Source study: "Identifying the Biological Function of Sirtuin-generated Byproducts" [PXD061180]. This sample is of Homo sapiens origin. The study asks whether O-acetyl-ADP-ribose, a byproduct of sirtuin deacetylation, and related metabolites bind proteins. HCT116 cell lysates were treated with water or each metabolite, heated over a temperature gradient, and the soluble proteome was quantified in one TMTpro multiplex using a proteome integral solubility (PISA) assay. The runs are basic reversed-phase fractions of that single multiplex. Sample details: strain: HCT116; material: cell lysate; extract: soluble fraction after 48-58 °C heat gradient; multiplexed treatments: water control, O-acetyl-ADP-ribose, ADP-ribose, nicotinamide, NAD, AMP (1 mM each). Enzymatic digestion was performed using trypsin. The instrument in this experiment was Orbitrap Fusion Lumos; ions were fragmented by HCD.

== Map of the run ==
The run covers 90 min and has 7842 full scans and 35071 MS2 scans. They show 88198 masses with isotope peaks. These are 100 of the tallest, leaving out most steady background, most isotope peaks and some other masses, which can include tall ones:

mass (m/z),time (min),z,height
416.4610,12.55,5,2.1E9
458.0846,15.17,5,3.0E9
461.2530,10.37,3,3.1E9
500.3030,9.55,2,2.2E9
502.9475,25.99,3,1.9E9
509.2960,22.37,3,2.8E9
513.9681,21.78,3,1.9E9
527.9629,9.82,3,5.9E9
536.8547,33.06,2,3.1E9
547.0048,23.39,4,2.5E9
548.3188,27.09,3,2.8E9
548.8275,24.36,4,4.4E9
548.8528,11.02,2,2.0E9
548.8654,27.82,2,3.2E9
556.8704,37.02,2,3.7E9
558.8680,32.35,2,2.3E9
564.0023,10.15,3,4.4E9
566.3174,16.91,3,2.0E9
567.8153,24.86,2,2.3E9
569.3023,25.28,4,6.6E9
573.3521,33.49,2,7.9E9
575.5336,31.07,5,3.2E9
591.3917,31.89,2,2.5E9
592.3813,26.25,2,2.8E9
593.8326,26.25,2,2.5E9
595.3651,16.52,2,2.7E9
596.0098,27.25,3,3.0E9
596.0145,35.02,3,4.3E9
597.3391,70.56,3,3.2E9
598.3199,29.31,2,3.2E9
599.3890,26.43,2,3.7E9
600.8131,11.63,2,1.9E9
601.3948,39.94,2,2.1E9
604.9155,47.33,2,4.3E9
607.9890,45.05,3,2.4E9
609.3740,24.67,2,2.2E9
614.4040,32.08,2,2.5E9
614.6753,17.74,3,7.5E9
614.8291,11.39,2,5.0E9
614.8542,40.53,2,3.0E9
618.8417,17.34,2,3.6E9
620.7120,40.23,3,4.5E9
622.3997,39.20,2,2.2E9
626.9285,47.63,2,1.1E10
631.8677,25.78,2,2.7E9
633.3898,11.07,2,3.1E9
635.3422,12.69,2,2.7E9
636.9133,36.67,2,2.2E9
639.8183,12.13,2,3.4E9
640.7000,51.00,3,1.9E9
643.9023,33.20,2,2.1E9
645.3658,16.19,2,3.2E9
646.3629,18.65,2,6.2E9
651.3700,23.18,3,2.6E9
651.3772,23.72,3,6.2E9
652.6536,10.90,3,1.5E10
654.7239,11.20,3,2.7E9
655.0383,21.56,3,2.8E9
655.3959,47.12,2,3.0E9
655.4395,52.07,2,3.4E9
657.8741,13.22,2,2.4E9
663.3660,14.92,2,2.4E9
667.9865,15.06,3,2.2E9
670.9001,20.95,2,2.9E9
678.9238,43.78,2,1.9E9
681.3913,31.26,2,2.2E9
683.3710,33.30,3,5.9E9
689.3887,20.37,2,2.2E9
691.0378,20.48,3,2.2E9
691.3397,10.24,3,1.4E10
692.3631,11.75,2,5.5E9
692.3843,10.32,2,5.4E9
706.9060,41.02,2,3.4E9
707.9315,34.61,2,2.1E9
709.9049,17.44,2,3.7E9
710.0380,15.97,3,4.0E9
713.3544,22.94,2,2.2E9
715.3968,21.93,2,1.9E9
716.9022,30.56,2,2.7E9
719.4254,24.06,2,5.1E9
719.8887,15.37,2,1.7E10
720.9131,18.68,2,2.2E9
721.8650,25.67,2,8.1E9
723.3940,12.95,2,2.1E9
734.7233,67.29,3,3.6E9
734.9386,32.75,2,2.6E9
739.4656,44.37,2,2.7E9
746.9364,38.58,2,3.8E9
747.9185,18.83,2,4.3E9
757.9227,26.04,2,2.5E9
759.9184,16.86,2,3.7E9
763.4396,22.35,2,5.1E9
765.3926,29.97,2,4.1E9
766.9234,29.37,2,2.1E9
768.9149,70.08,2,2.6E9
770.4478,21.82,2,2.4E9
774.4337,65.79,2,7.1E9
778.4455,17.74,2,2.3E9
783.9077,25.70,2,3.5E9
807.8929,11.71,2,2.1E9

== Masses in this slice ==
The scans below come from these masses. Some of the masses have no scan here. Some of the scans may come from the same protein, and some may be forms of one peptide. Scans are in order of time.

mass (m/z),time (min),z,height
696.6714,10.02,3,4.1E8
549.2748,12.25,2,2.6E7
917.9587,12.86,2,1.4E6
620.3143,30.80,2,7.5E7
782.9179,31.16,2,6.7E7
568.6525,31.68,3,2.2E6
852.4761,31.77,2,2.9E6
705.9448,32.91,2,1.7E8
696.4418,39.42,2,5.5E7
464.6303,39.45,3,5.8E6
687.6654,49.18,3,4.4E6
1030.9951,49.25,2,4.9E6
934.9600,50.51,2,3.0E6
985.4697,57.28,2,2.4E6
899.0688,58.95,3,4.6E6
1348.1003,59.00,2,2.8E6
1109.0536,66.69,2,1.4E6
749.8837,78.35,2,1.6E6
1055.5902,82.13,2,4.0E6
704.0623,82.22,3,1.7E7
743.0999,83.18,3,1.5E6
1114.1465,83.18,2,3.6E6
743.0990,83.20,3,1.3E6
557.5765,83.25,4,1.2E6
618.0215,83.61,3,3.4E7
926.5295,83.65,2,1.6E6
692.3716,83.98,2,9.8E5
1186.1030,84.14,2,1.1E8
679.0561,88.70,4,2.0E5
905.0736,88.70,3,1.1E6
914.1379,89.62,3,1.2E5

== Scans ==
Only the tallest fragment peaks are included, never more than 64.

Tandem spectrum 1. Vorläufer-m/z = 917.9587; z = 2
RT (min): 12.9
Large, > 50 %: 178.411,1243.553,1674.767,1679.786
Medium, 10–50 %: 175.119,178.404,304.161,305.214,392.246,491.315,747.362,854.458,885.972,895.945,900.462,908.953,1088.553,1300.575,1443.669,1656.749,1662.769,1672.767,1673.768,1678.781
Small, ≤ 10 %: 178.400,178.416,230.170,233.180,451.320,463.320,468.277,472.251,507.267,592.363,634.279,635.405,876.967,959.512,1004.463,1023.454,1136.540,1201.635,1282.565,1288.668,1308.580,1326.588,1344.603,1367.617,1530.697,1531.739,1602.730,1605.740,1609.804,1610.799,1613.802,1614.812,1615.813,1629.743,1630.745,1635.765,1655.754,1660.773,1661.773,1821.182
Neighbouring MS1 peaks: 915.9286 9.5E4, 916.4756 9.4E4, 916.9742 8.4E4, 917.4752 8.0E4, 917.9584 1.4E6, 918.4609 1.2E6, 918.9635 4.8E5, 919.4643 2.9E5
Peak assignments: y11 = 1243.553, prec-H2O²⁺ = 908.953, b1 = 392.246, b2 = 491.315, y1 = 175.119, y6 = 747.362, y2 = 304.161, b8 = 1088.553, whole tag = 305.214, y13 = 1443.669, b3 = 592.363, y12-H2O = 1326.588, y5 = 634.279, y9 = 1004.463, b9 = 1201.635, a2 = 463.320, y12 = 1344.603, b7 = 959.512, b10 = 1288.668
Rank 1: (tmtpro)-SVTE(-h2o)QGAELSNEER
Probability correct: 85%
Competing matches: n/a

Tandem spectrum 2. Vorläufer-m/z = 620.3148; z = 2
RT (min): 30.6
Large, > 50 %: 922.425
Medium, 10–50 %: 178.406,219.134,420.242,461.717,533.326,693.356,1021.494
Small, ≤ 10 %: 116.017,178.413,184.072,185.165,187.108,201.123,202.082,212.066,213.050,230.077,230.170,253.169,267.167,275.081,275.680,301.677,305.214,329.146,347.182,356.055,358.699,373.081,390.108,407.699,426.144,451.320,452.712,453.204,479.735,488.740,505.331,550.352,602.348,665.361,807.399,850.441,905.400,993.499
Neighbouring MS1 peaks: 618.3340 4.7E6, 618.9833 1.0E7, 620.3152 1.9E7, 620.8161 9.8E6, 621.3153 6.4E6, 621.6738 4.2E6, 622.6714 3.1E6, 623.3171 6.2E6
Peak assignments: b5 = 922.425, b2 = 533.326, b1 = 420.242, b3 = 693.356, b6 = 1021.494, y2 = 219.134, internal ND = 230.077, internal C(cam)ND = 390.108, b4 = 807.399, a6 = 993.499, a2 = 505.331, y2-H2O = 201.123, a3 = 665.361, internal C(cam)N = 275.081, b5-NH3 = 905.400, internal ND-CO = 202.082, whole tag = 305.214, internal NDV = 329.146
Rank 1: (tmtpro)-DIC(cam)NDVLS
Probability correct: 99%
Competing matches: n/a

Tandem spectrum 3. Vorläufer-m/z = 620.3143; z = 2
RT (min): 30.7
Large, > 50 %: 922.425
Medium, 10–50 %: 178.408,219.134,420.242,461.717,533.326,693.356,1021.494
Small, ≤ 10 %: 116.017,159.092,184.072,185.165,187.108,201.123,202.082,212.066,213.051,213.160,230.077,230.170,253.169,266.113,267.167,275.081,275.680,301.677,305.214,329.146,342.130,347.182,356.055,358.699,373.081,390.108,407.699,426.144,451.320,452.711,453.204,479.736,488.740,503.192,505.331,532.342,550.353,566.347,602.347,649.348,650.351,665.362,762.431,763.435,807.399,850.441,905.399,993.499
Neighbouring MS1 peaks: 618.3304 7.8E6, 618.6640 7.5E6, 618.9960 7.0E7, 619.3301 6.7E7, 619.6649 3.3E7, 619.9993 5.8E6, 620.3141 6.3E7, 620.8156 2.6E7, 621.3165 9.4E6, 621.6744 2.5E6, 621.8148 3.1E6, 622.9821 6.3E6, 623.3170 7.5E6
The same precursor as scan 2 and at about the same time. The peaks in common include that scan's b1, b2, b3, b4, b5, b6 and y2.
Peak assignments: b5 = 922.425, b2 = 533.326, b1 = 420.242, b3 = 693.356, b6 = 1021.494, y2 = 219.134, internal ND = 230.077, internal C(cam)ND = 390.108, b4 = 807.399, a6 = 993.499, a2 = 505.331, a3 = 665.362, y2-H2O = 201.123, b5-NH3 = 905.399, internal C(cam)N = 275.081, internal ND-CO = 202.082, internal VL-CO = 185.165, whole tag = 305.214, internal VL = 213.160, internal IC(cam)ND = 503.192, internal NDV = 329.146
Rank 1: (tmtpro)-DIC(cam)NDVLS
Probability correct: 99%
Competing matches: n/a

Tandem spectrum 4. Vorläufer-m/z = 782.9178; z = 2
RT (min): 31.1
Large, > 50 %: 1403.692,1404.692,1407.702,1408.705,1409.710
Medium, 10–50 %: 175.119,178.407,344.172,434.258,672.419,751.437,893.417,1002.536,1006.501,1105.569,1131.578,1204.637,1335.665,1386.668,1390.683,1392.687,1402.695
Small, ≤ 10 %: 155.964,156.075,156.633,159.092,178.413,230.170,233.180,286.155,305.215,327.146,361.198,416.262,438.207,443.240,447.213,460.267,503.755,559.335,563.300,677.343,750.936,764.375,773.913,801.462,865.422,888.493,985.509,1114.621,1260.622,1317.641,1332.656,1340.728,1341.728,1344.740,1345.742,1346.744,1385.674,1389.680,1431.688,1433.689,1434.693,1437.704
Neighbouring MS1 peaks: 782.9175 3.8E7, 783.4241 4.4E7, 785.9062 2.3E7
Peak assignments: b5 = 893.417, y1 = 175.119, b6 = 1006.501, b7 = 1105.569, y9 = 1131.578, y5 = 672.419, y8 = 1002.536, b8 = 1204.637, y2-NH3 = 344.172, b1 = 434.258, y2 = 361.198, prec-H2O²⁺ = 773.913, immonium W = 159.092, y7 = 888.493, y3 = 460.267, b3 = 677.343, b2 = 563.300, b4 = 764.375, y4 = 559.335, y3-NH3 = 443.240, y6 = 801.462, a5 = 865.422, y8-NH3 = 985.509, whole tag = 305.215
Rank 1: (tmtpro)-EENSEIVVWR
Probability correct: 99%
Competing matches: n/a

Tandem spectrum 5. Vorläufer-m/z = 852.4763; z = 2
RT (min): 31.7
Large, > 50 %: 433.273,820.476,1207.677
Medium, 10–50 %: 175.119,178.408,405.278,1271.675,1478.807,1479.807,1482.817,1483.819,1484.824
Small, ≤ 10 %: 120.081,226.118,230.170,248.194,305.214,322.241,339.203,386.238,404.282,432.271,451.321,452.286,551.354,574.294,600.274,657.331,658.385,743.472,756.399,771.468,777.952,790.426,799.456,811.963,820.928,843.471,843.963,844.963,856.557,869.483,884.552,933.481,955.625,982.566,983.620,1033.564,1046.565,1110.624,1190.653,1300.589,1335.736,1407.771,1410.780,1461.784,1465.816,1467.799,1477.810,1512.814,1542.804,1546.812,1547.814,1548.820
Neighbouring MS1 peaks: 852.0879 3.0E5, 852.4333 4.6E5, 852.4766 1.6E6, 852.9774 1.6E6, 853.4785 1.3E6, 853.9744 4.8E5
Peak assignments: prec-CH4SO²⁺ = 820.476, y11-CH4SO = 1207.677, b1 = 433.273, y11 = 1271.675, y1 = 175.119, a1 = 405.278, b5 = 884.552, b4 = 771.468, a6 = 955.625, b3 = 658.385, whole tag = 305.214, y8-CH4SO = 869.483, b6 = 983.620, y9-CH4SO = 982.566, y5 = 574.294, y7-CH4SO = 756.399, y6-CH4SO = 657.331, internal PQL = 339.203, prec-NH3²⁺ = 843.963, internal PQLI = 452.286, y8 = 933.481, y9 = 1046.565, a5 = 856.557, prec-H2O²⁺ = 843.471, a4 = 743.472, y10-CH4SO = 1110.624, internal PQLIV = 551.354, b11-NH3 = 1512.814
Rank 1: (tmtpro)-QPQLIVM(ox)GNLDR
Probability correct: 99%
Competing matches: n/a

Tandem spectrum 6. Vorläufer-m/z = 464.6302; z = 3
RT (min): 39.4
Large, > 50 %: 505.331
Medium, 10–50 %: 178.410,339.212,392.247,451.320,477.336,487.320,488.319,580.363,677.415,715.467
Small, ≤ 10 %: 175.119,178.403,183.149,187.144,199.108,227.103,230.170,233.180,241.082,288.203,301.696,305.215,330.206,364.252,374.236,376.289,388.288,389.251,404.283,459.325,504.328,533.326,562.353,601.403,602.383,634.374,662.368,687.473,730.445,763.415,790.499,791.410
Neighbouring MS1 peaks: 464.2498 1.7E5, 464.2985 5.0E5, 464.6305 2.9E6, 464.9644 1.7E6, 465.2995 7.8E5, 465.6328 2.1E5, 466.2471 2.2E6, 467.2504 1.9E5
Peak assignments: b2 = 505.331, y3 = 677.415, y1 = 451.320, y2 = 580.363, b1 = 392.247, y3²⁺ = 339.212, b4 = 715.467, a2 = 477.336, b2-H2O = 487.320, a4 = 687.473, internal PE-CO = 199.108, b3 = 602.383, internal PE = 227.103, whole tag = 305.215, y2-H2O = 562.353, y3-H2O²⁺ = 330.206, a1 = 364.252, y4 = 790.499
Rank 1: (tmtpro)-SLPLPEK(tmtpro)
Probability correct: 99%
Competing matches: n/a

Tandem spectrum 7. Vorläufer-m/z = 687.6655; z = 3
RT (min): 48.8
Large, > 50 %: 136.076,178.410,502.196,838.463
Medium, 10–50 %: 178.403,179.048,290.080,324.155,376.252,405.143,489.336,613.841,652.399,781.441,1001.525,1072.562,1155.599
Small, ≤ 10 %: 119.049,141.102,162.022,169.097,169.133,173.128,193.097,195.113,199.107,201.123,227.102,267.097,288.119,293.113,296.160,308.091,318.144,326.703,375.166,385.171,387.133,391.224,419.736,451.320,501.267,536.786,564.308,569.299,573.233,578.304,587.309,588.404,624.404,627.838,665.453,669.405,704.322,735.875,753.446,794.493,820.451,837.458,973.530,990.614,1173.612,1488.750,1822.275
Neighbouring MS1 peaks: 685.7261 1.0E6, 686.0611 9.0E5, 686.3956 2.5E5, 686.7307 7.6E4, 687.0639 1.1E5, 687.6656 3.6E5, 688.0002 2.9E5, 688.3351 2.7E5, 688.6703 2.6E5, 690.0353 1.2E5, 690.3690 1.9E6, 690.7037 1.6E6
Peak assignments: y4 = 502.196, b5 = 838.463, immonium Y = 136.076, y1 = 179.048, b2 = 489.336, y3 = 405.143, b3 = 652.399, b4 = 781.441, b6 = 1001.525, internal PPE = 324.155, b7 = 1072.562, b8-H2O = 1155.599, y2-H2O = 290.080, b1 = 376.252, internal PE = 227.102, a6 = 973.530, internal PP = 195.113, internal TV-CO = 173.128, internal PE-CO = 199.107, y2 = 308.091, y5 = 573.233, b8 = 1173.612, internal YE = 293.113, a4 = 753.446, internal TV = 201.123, internal AP-CO = 141.102, a3 = 624.404, b5-H2O = 820.451, internal TDA = 288.119, internal TDAP = 385.171, b11 = 1488.750, y3-H2O = 387.133, internal AP = 169.097
Rank 1: (tmtpro)-ALYEGYATVTDAPPEC(cam)
Probability correct: 99%
Competing matches: n/a

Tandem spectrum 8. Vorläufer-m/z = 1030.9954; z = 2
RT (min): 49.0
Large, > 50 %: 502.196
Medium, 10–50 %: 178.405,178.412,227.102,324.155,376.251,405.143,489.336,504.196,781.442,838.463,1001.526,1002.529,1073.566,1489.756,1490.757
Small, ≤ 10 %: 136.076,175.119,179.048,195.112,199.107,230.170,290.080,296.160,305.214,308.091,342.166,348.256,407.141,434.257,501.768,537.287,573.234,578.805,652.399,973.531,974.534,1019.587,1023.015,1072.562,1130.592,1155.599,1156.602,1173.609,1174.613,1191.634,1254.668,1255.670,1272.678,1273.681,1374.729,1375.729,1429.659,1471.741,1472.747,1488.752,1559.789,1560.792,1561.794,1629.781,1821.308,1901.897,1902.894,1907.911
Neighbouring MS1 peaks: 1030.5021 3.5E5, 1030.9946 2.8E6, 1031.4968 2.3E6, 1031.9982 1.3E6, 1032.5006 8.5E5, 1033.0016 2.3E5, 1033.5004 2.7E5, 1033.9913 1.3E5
Same neutral mass as scan 7, at another charge and at about the same time. The peaks in common include scan 7's b7, b8, b11, y1, y2, y3, y4 and y5.
Peak assignments: y4 = 502.196, y3 = 405.143, b5 = 838.463, internal PE = 227.102, b7 13C = 1073.566, b2 = 489.336, b4 = 781.442, b1 = 376.251, b6 = 1001.526, internal PPE = 324.155, b7 = 1072.562, b3 = 652.399, y2-H2O = 290.080, immonium Y = 136.076, y1 = 179.048, b8 = 1173.609, b11 = 1488.752, a6 = 973.531, b8-H2O = 1155.599, internal PE-CO = 199.107, b9 13C = 1273.681, internal PP = 195.112, y2 = 308.091, b9-H2O = 1254.668, y5 = 573.234, b9 = 1272.678, whole tag = 305.214, b12 = 1559.789, a1 = 348.256
Rank 1: (tmtpro)-ALYEGYATVTDAPPEC(cam)
Probability correct: 99%
Competing matches: n/a

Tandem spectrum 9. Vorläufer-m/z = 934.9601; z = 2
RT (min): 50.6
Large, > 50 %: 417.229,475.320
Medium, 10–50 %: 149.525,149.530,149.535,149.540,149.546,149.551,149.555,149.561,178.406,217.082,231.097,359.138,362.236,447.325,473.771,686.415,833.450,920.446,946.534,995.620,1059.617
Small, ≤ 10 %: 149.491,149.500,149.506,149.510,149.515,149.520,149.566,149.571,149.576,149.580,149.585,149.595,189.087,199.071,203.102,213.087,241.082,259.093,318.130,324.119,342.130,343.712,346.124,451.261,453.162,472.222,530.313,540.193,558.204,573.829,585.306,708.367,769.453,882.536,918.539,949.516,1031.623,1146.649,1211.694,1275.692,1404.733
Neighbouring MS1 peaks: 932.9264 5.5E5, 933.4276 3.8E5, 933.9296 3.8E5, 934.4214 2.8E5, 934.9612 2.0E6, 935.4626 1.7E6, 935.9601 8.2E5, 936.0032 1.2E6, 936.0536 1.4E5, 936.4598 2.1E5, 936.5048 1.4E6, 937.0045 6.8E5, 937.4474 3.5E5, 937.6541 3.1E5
Peak assignments: b2 = 475.320, b6 = 946.534, b7 = 1059.617, b5 = 833.450, b4 = 686.415, a2 = 447.325, b1 = 362.236, y2-H2O = 217.082, internal PNM(ox) = 359.138, b7-CH4SO = 995.620, b6-CH4SO = 882.536, internal SEE = 346.124, internal IPNM(ox) = 472.222, b8 = 1146.649, a6 = 918.539, b9 = 1275.692, b5-CH4SO = 769.453, y3-H2O = 318.130, a7 = 1031.623, internal PNM(ox)LL = 585.306, b10 = 1404.733, b9-CH4SO = 1211.694
Rank 1: (tmtpro)-GIPNM(ox)LLSEEETES
Probability correct: 99%
Competing matches: n/a

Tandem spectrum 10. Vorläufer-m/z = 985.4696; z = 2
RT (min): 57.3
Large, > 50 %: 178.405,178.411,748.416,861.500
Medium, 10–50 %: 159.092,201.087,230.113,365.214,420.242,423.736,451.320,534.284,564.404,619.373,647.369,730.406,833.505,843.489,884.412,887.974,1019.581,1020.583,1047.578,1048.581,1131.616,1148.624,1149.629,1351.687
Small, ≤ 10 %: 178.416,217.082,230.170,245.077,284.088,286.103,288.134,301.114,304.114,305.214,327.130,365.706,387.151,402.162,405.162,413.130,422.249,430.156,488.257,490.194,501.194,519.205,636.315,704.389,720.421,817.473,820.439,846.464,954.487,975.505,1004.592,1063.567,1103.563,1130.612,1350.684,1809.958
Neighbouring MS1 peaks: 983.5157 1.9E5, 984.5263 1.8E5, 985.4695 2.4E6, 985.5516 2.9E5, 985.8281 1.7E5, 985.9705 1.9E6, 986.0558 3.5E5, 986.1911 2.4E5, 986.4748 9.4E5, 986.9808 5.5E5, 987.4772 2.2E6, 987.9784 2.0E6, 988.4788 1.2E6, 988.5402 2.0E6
Peak assignments: b5 = 861.500, b4 = 748.416, b3 = 647.369, b6 13C = 1048.581, immonium W = 159.092, b6 = 1047.578, b5-H2O = 843.489, b4-H2O = 730.406, b1 = 420.242, y2-H2O = 201.087, b7 13C = 1149.629, b2 = 534.284, internal TQ = 230.113, b7 = 1148.624, a6 = 1019.581, a3 = 619.373, a5 = 833.505, internal DT = 217.082, internal TSD = 304.114, internal TSD-H2O = 286.103, internal DTQG = 402.162, y5-H2O = 501.194, internal DE = 245.077, internal QGD = 301.114, whole tag = 305.214, y5 = 519.205, b9 = 1350.684, internal WT = 288.134, internal TSDT = 405.162, b7-H2O = 1130.612, internal WTSD = 490.194, internal QGDE = 430.156, a4 = 720.421
Rank 1: (tmtpro)-DNLTLWTSDTQGDEA
Probability correct: 99%
Competing matches: n/a

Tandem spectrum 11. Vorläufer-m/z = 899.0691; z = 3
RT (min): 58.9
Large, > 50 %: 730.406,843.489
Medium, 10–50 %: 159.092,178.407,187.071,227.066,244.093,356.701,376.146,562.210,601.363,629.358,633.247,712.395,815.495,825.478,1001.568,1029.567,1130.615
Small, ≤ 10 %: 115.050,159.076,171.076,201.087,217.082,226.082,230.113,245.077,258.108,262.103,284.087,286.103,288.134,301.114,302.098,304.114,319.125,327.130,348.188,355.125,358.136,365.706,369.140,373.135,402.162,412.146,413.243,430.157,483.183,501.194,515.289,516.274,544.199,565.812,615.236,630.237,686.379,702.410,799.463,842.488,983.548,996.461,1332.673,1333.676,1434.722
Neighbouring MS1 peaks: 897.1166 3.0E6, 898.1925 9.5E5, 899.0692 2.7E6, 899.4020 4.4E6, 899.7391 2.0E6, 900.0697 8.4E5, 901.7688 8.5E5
Peak assignments: b5 = 843.489, b4 = 730.406, immonium W = 159.092, y2-H2O = 244.093, b6 = 1029.567, b4-H2O = 712.395, b3 = 629.358, b5-H2O = 825.478, internal GE = 187.071, b7 = 1130.615, y4 = 376.146, a6 = 1001.568, y7 = 633.247, y6 = 562.210, a5 = 815.495, a3 = 601.363, y3-H2O = 301.114, internal QGDE = 430.157, b9 13C = 1333.676, b9 = 1332.673, internal EA = 201.087, b2 = 516.274, y4-H2O = 358.136, y2 = 262.103, internal TSD = 304.114, internal EAG = 258.108, internal GDEA = 373.135, internal TSD-H2O = 286.103, internal DT = 217.082, y6-H2O = 544.199, internal DTQG = 402.162, y2-NH3 = 245.077, internal GE-CO = 159.076, a4 = 702.410, y1-H2O = 115.050, y3 = 319.125, internal TQ = 230.113, internal WT = 288.134, y7-H2O = 615.236, y3-NH3 = 302.098
Rank 1: (tmtpro)-D(-h2o)NLTLWTSDTQGDEAEAGEGGEN
Probability correct: 85%
Competing matches: n/a

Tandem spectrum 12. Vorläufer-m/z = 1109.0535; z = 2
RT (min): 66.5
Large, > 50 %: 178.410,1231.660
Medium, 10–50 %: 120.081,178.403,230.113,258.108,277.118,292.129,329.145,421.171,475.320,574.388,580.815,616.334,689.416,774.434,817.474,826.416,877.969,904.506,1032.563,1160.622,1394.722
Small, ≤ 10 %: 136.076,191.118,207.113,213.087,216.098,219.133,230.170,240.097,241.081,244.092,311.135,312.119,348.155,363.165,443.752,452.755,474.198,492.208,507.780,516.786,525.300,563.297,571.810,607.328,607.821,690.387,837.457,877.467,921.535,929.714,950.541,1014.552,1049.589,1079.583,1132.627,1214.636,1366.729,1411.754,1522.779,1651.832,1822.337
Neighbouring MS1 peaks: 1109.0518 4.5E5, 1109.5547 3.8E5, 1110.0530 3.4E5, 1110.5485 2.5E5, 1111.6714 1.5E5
Peak assignments: b9 = 1231.660, b8 = 1160.622, b10 = 1394.722, b5 = 817.474, b7 = 1032.563, b3 = 574.388, b4 = 689.416, b6 = 904.506, b2 = 475.320, immonium F = 120.081, internal YQE = 421.171, internal QEA = 329.145, immonium Y = 136.076, b11 = 1522.779, b7-H2O = 1014.552, internal EAF = 348.155, a8 = 1132.627, internal QEA-H2O = 311.135, a10 = 1366.729, y2 = 219.133, internal QAY = 363.165, b12 = 1651.832, internal AYQE = 492.208, b9-NH3 = 1214.636
Rank 1: (tmtpro)-GIVDQSQQAYQEAFEIS
Probability correct: 99%
Competing matches: n/a

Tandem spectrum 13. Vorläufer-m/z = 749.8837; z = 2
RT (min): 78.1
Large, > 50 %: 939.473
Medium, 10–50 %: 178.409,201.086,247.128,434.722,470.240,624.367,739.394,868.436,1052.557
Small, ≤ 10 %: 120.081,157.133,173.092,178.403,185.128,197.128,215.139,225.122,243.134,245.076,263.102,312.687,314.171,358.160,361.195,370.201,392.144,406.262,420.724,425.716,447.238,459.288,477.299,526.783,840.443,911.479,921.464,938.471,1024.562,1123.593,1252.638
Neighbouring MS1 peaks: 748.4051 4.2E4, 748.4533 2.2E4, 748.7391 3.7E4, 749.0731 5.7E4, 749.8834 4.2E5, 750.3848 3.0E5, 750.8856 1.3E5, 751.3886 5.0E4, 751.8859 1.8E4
Peak assignments: b6 = 939.473, b5 = 868.436, b4 = 739.394, b3 = 624.367, b7 = 1052.557, y2 = 247.128, internal EA = 201.086, b2 = 477.299, internal DE = 245.076, a6 = 911.479, b9 = 1252.638, b8 = 1123.593, internal EAI = 314.171, internal AI = 185.128, b1 = 406.262, b6-H2O = 921.464, internal EL-CO = 215.139, internal EA-CO = 173.092, internal FDE = 392.144, internal AI-CO = 157.133, a7 = 1024.562, internal FD = 263.102, a5 = 840.443, internal EL = 243.134, immonium F = 120.081, y3-H2O = 358.160, internal EL-H2O = 225.122, b2-H2O = 459.288
Rank 1: (tmtpro)-TAFDEAIAELD
Probability correct: 99%
Competing matches: n/a

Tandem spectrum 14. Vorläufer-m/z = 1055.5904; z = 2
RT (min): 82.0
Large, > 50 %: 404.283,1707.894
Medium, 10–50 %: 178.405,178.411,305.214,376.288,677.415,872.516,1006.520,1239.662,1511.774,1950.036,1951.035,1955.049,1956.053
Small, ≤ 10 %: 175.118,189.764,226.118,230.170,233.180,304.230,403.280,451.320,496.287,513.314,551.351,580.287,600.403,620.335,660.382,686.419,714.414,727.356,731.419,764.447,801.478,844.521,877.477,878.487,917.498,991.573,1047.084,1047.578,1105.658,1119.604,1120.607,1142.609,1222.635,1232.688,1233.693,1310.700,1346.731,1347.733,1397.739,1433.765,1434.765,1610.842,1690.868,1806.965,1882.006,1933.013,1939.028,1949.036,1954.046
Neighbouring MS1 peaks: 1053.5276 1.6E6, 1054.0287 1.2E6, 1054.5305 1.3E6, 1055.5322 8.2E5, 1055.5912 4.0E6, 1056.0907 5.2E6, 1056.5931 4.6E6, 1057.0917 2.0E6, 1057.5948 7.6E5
Peak assignments: b1 = 404.283, a1 = 376.288, whole tag = 305.214, y3 = 677.415, b5 = 1006.520, y5 = 878.487, b6 13C = 1120.607, y1 = 451.320, y4 = 764.447, y8 = 1233.693, b2 = 551.351, b6 = 1119.604, y6 = 991.573, b3 = 714.414, prec-NH3²⁺ 13C = 1047.578, b4 = 877.477, b7 = 1232.688, y3-NH3 = 660.382, y6²⁺ = 496.287, a3 = 686.419, b8 = 1346.731, prec-NH3²⁺ = 1047.084, b9 = 1433.765
Rank 1: (tmtpro)-VFYYEILNSPEK(tmtpro)
Probability correct: 99%
Competing matches: n/a

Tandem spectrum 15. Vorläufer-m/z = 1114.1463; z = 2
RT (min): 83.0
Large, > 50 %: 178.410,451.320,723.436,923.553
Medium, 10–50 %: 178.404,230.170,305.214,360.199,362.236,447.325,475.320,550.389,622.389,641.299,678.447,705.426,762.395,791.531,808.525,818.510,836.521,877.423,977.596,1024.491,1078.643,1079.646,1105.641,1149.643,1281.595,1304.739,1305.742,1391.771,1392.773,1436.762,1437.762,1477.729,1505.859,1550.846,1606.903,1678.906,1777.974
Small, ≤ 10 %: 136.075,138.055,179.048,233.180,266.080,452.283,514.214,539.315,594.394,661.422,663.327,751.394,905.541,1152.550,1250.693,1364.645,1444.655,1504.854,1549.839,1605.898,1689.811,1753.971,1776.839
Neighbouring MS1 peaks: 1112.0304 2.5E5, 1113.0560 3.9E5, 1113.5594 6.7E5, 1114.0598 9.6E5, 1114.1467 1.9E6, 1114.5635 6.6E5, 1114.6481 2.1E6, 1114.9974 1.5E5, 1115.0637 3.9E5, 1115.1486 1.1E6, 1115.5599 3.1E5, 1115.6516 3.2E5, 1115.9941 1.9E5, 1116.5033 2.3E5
Peak assignments: y1 = 451.320, b6 = 923.553, b4 = 723.436, y9 13C = 1305.742, b5 = 836.521, y10 13C = 1392.773, y9 = 1304.739, b3 = 622.389, b2 = 475.320, y2 = 550.389, y3 = 678.447, y10 = 1391.771, b1 = 362.236, y4 = 791.531, b5-H2O = 818.510, b11 13C = 1437.762, y6 = 977.596, whole tag = 305.214, b11 = 1436.762, prec-NH3²⁺ = 1105.641, a5 = 808.525, b8 = 1149.643, b4-H2O = 705.426, a2 = 447.325, y7 13C = 1079.646, y7 = 1078.643, a3 = 594.394, b6-H2O = 905.541, internal PETGE = 514.214, y3-NH3 = 661.422, b12 = 1549.839, b9 = 1250.693, y11 = 1504.854, y12 = 1605.898
Rank 1: (tmtpro)-GLFTISPETGEIQVK(tmtpro)
Probability correct: 99%
Competing matches: n/a

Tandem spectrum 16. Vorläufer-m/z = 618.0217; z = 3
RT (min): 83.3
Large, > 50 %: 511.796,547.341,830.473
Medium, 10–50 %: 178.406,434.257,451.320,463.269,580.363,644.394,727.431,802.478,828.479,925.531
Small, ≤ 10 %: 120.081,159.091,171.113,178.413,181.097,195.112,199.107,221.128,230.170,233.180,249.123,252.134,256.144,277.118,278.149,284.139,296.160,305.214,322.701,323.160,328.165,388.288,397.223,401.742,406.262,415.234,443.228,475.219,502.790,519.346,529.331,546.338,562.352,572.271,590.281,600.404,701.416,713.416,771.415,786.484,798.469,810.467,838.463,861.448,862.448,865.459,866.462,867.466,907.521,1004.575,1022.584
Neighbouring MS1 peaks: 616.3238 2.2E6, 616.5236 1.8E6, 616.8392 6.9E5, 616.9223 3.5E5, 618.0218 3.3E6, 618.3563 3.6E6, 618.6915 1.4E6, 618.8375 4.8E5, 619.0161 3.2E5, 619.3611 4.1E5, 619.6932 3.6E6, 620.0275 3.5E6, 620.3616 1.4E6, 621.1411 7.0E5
Peak assignments: b2 = 547.341, y6²⁺ = 511.796, b4 = 830.473, a4 = 802.478, b1 = 434.257, y5 = 925.531, y1 = 451.320, y3 = 727.431, y2 = 580.363, b3 = 644.394, y4 = 828.479, y5²⁺ = 463.269, a2 = 519.346, a1 = 406.262, internal PPT = 296.160, y6 = 1022.584, whole tag = 305.214, internal PW = 284.139, y6-H2O²⁺ = 502.790, internal PT = 199.107, y5-H2O = 907.521, internal PT-CO = 171.113, internal PPT-H2O = 278.149, internal TF-CO = 221.128, internal PW-CO = 256.144, internal PPTFE = 572.271, immonium F = 120.081, y4-H2O = 810.467, immonium W = 159.091, internal TF = 249.123, y2-H2O = 562.352, internal PP = 195.112, internal PT-H2O = 181.097, internal PPTF = 443.228, b2-H2O = 529.331, y6-H2O = 1004.575, internal FE = 277.118, internal PTFE = 475.219, internal LPW = 397.223
Rank 1: (tmtpro)-ELPWPPTFEK(tmtpro)
Probability correct: 99%
Competing matches: n/a

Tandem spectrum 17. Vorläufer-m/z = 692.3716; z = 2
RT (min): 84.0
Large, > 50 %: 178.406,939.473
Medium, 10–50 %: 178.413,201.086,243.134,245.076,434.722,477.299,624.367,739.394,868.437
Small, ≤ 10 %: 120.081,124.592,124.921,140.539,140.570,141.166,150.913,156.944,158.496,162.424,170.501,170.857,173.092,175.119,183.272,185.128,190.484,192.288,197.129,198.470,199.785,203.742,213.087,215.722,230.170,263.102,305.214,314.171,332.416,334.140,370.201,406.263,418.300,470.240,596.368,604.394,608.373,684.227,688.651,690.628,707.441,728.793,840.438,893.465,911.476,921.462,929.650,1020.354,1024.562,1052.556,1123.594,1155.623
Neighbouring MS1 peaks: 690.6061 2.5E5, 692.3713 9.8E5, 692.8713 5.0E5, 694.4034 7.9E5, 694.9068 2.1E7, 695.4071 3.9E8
Relative to scan 13, this peptide measures about 115.02 Da lighter. Shared peaks include scan 13's b1, b2, b3, b4, b5, b6, b7 and b8.
Peak assignments: b6 = 939.473, b5 = 868.437, b4 = 739.394, b3 = 624.367, y2-H2O = 243.134, b2 = 477.299, internal EA = 201.086, internal DE = 245.076, internal EA-CO = 173.092, b7 = 1052.556, a6 = 911.476, b1 = 406.263, a7 = 1024.562, internal FD = 263.102, b6-H2O = 921.462, y3-H2O = 314.171, internal AI = 185.128, immonium F = 120.081, b8 = 1123.594, a5 = 840.438, a3 = 596.368, internal AFD = 334.140, whole tag = 305.214
Rank 1: (tmtpro)-TAFDEAIAEL
Probability correct: 99%
Competing matches: n/a

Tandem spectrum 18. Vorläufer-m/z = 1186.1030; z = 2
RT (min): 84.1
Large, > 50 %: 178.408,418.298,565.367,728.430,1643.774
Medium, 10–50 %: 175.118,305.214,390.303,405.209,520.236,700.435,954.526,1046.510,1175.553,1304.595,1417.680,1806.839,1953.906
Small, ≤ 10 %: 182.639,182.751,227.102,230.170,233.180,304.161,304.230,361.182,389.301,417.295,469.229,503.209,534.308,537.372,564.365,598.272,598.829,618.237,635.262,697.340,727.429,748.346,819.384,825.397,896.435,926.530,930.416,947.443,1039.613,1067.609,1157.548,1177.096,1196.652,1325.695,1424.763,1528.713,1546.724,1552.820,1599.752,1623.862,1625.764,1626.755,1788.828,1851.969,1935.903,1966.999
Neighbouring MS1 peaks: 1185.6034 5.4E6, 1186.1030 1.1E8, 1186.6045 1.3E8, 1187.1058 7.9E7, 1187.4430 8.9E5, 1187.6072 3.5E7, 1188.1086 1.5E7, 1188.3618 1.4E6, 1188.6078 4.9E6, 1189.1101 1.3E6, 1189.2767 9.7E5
Peak assignments: y14 = 1643.774, b1 = 418.298, b2 = 565.367, b3 = 728.430, y16 = 1953.906, y3 = 405.209, y4 = 520.236, a1 = 390.303, y15 = 1806.839, a3 = 700.435, whole tag = 305.214, y12 = 1417.680, y9 = 1046.510, y10 = 1175.553, y1 = 175.118, y11 = 1304.595, b5 = 954.526, y7 = 819.384, a2 = 537.372, b8 = 1325.695, y8 = 947.443, b6 = 1067.609, y5 = 635.262, b9 = 1424.763, y13 = 1546.724, b7 = 1196.652, y6 = 748.346, internal PEIEE = 598.272, y8-NH3 = 930.416, b10 = 1552.820, y14-NH3 = 1626.755, internal PE = 227.102, internal PEIEEV = 697.340, internal PEIE = 469.229, y14-H2O = 1625.764, y2 = 304.161, prec-H2O²⁺ = 1177.096, y5-NH3 = 618.237, b13 = 1851.969, y4-NH3 = 503.209, y15-H2O = 1788.828, y13-H2O = 1528.713, b11 = 1623.862, y16-H2O = 1935.903, a5 = 926.530, a6 = 1039.613, y10-H2O = 1157.548, b14 = 1966.999
Rank 1: (tmtpro)-IFYPEIEEVQALDDTER
Probability correct: 99%
Competing matches: n/a

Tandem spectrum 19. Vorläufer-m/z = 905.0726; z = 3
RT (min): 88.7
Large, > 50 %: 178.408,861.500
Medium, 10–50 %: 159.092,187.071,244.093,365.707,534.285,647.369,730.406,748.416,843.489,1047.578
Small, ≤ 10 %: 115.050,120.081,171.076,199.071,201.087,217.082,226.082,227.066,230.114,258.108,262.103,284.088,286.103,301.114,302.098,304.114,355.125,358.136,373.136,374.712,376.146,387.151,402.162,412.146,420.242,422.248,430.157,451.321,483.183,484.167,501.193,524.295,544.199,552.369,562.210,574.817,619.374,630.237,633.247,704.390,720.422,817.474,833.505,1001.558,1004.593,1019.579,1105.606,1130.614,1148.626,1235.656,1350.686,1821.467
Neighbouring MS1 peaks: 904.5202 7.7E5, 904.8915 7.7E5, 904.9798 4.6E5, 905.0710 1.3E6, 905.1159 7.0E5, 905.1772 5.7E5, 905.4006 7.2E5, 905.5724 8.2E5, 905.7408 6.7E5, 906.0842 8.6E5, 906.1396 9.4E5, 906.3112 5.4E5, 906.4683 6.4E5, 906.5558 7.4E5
Compared with scan 11, this peptide measures about 18.01 Da heavier. Recurring here: scan 11's y2, y4, y6 and y7. Moved by the same mass: that scan's b2 to 534.285, b3 to 647.369, b4 to 748.416, b5 to 861.500, b6 to 1047.578.
Peak assignments: b5 = 861.500, b4 = 748.416, immonium W = 159.092, y2-H2O = 244.093, b4-H2O = 730.406, b6 = 1047.578, b3 = 647.369, b5-H2O = 843.489, internal GE = 187.071, b2 = 534.285, y6 = 562.210, b7 = 1148.626, y4 = 376.146, y3-H2O = 301.114, a6 = 1019.579, y7 = 633.247, b9 = 1350.686, a5 = 833.505, a3 = 619.374, b1 = 420.242, internal EA = 201.087, internal QGDE = 430.157, y2 = 262.103, internal TQ = 230.114, internal DTQG = 402.162, y4-H2O = 358.136, internal TSD-H2O = 286.103, y1-H2O = 115.050, internal EAG = 258.108, internal TSD = 304.114, internal EAGE = 387.151, b7-H2O = 1130.614, internal DT-H2O = 199.071, y6-H2O = 544.199, internal GDEA = 373.136, b8 = 1235.656, y3-NH3 = 302.098, internal DT = 217.082, a4 = 720.422
Rank 1: (tmtpro)-DNLTLWTSDTQGDEAEAGEGGEN
Probability correct: 99%
Competing matches: n/a

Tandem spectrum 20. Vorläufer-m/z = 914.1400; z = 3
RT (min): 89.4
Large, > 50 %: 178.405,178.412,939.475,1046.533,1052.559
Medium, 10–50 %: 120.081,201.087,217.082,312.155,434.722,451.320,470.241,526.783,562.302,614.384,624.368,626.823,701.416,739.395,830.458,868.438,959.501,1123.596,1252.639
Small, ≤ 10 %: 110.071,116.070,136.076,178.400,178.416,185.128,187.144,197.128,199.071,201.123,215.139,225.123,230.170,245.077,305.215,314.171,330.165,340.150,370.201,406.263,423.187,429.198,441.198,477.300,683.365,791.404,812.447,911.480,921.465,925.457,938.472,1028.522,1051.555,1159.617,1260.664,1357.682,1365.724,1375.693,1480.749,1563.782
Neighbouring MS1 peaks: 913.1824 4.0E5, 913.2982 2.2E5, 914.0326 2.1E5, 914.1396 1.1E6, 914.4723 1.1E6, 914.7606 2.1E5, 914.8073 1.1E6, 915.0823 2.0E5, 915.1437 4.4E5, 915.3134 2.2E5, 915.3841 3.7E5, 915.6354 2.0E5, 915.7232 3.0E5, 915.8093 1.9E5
Compared with scan 13, the neutral mass is about 1241.65 Da heavier. Shared peaks include scan 13's b2, b3, b4, b5, b6, b7, b8 and b9.
Peak assignments: b6 = 939.475, b7 = 1052.559, y6 = 1046.533, y1 = 451.320, y3 = 701.416, y2 = 614.384, b9 = 1252.639, y4 = 830.458, b8 = 1123.596, b5 = 868.438, b4 = 739.395, immonium F = 120.081, y5 = 959.501, internal EA = 201.087, b3 = 624.368, internal LDT-H2O = 312.155, internal DT = 217.082, y9 = 1375.693, internal EAI = 314.171, y7 = 1159.617, b10 = 1365.724, internal DE = 245.077, b11 = 1480.749, y6-H2O = 1028.522, internal DEAI = 429.198, b2 = 477.300, immonium Y = 136.076, y8 = 1260.664, internal LDT = 330.165, y4-H2O = 812.447, b1 = 406.263, b12-H2O = 1563.782, internal DT-H2O = 199.071, a6 = 911.480, internal TL-H2O = 197.128, internal LS = 201.123, internal TL = 215.139, internal AI = 185.128, internal TL-CO = 187.144, b6-H2O = 921.465, y9-H2O = 1357.682, whole tag = 305.215
Rank 1: (tmtpro)-TAFDEAIAELDTLSEESYK(tmtpro)
Probability correct: 99%
Competing matches: n/a

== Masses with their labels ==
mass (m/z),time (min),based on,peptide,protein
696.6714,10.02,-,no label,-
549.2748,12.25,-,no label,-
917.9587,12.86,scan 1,(tmtpro)-SVTE(-h2o)QGAELSNEER,YWHAZ
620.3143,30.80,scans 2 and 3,(tmtpro)-DIC(cam)NDVLS,YWHAZ
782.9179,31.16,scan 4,(tmtpro)-EENSEIVVWR,QSOX2
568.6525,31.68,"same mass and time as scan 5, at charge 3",(tmtpro)-QPQLIVM(ox)GNLDR,PCDH1
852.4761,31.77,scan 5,(tmtpro)-QPQLIVM(ox)GNLDR,PCDH1
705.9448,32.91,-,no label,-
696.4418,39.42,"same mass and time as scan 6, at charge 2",(tmtpro)-SLPLPEK(tmtpro),QSOX2
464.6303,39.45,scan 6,(tmtpro)-SLPLPEK(tmtpro),QSOX2
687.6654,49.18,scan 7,(tmtpro)-ALYEGYATVTDAPPEC(cam),DPP3
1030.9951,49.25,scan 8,(tmtpro)-ALYEGYATVTDAPPEC(cam),DPP3
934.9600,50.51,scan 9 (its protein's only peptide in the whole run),(tmtpro)-GIPNM(ox)LLSEEETES,TRMT112 (rests on one peptide)
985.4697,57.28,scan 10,(tmtpro)-DNLTLWTSDTQGDEA,YWHAZ
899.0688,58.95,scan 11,(tmtpro)-D(-h2o)NLTLWTSDTQGDEAEAGEGGEN,YWHAZ
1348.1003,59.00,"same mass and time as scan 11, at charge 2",(tmtpro)-D(-h2o)NLTLWTSDTQGDEAEAGEGGEN,YWHAZ
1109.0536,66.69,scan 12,(tmtpro)-GIVDQSQQAYQEAFEIS,YWHAZ
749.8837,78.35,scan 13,(tmtpro)-TAFDEAIAELD,YWHAZ (or a close relative)
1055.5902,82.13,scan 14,(tmtpro)-VFYYEILNSPEK(tmtpro),YWHAZ (or a close relative)
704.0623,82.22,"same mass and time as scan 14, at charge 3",(tmtpro)-VFYYEILNSPEK(tmtpro),YWHAZ (or a close relative)
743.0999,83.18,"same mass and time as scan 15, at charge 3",(tmtpro)-GLFTISPETGEIQVK(tmtpro),PCDH1
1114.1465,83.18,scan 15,(tmtpro)-GLFTISPETGEIQVK(tmtpro),PCDH1
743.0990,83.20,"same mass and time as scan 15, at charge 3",(tmtpro)-GLFTISPETGEIQVK(tmtpro),PCDH1
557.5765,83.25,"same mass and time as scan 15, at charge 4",(tmtpro)-GLFTISPETGEIQVK(tmtpro),PCDH1
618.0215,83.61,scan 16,(tmtpro)-ELPWPPTFEK(tmtpro),DPP3
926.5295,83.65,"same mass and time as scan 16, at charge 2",(tmtpro)-ELPWPPTFEK(tmtpro),DPP3
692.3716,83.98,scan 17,(tmtpro)-TAFDEAIAEL,YWHAZ (or a close relative)
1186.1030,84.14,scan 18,(tmtpro)-IFYPEIEEVQALDDTER,DUT
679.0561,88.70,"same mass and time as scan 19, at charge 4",(tmtpro)-DNLTLWTSDTQGDEAEAGEGGEN,YWHAZ
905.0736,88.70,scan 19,(tmtpro)-DNLTLWTSDTQGDEAEAGEGGEN,YWHAZ
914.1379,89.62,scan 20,(tmtpro)-TAFDEAIAELDTLSEESYK(tmtpro),YWHAZ

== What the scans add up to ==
- Scans 1, 2, 3, 10, 11, 12, 13, 14, 17, 19 and 20: 9 peptides of 14-3-3 protein zeta/delta (YWHAZ, P63104). These scans cover residues 28-41, 92-99, 140-156, 176-187, 194-212 and 223-245 of its 245 residues. 3 of the peptides could also come from a close relative.
- Scans 4 and 6: 2 peptides of Sulfhydryl oxidase 2 (QSOX2, Q6ZRP7). These scans cover residues 296-302 and 306-315 of its 698 residues.
- Scans 5 and 15: 2 peptides of Protocadherin-1 (PCDH1, Q08174). These scans cover residues 229-240 and 553-567 of its 1060 residues.
- Scans 7, 8 and 16: 2 peptides of Dipeptidyl peptidase 3 (DPP3, Q9NY33). These scans cover residues 356-365 and 639-654 of its 737 residues.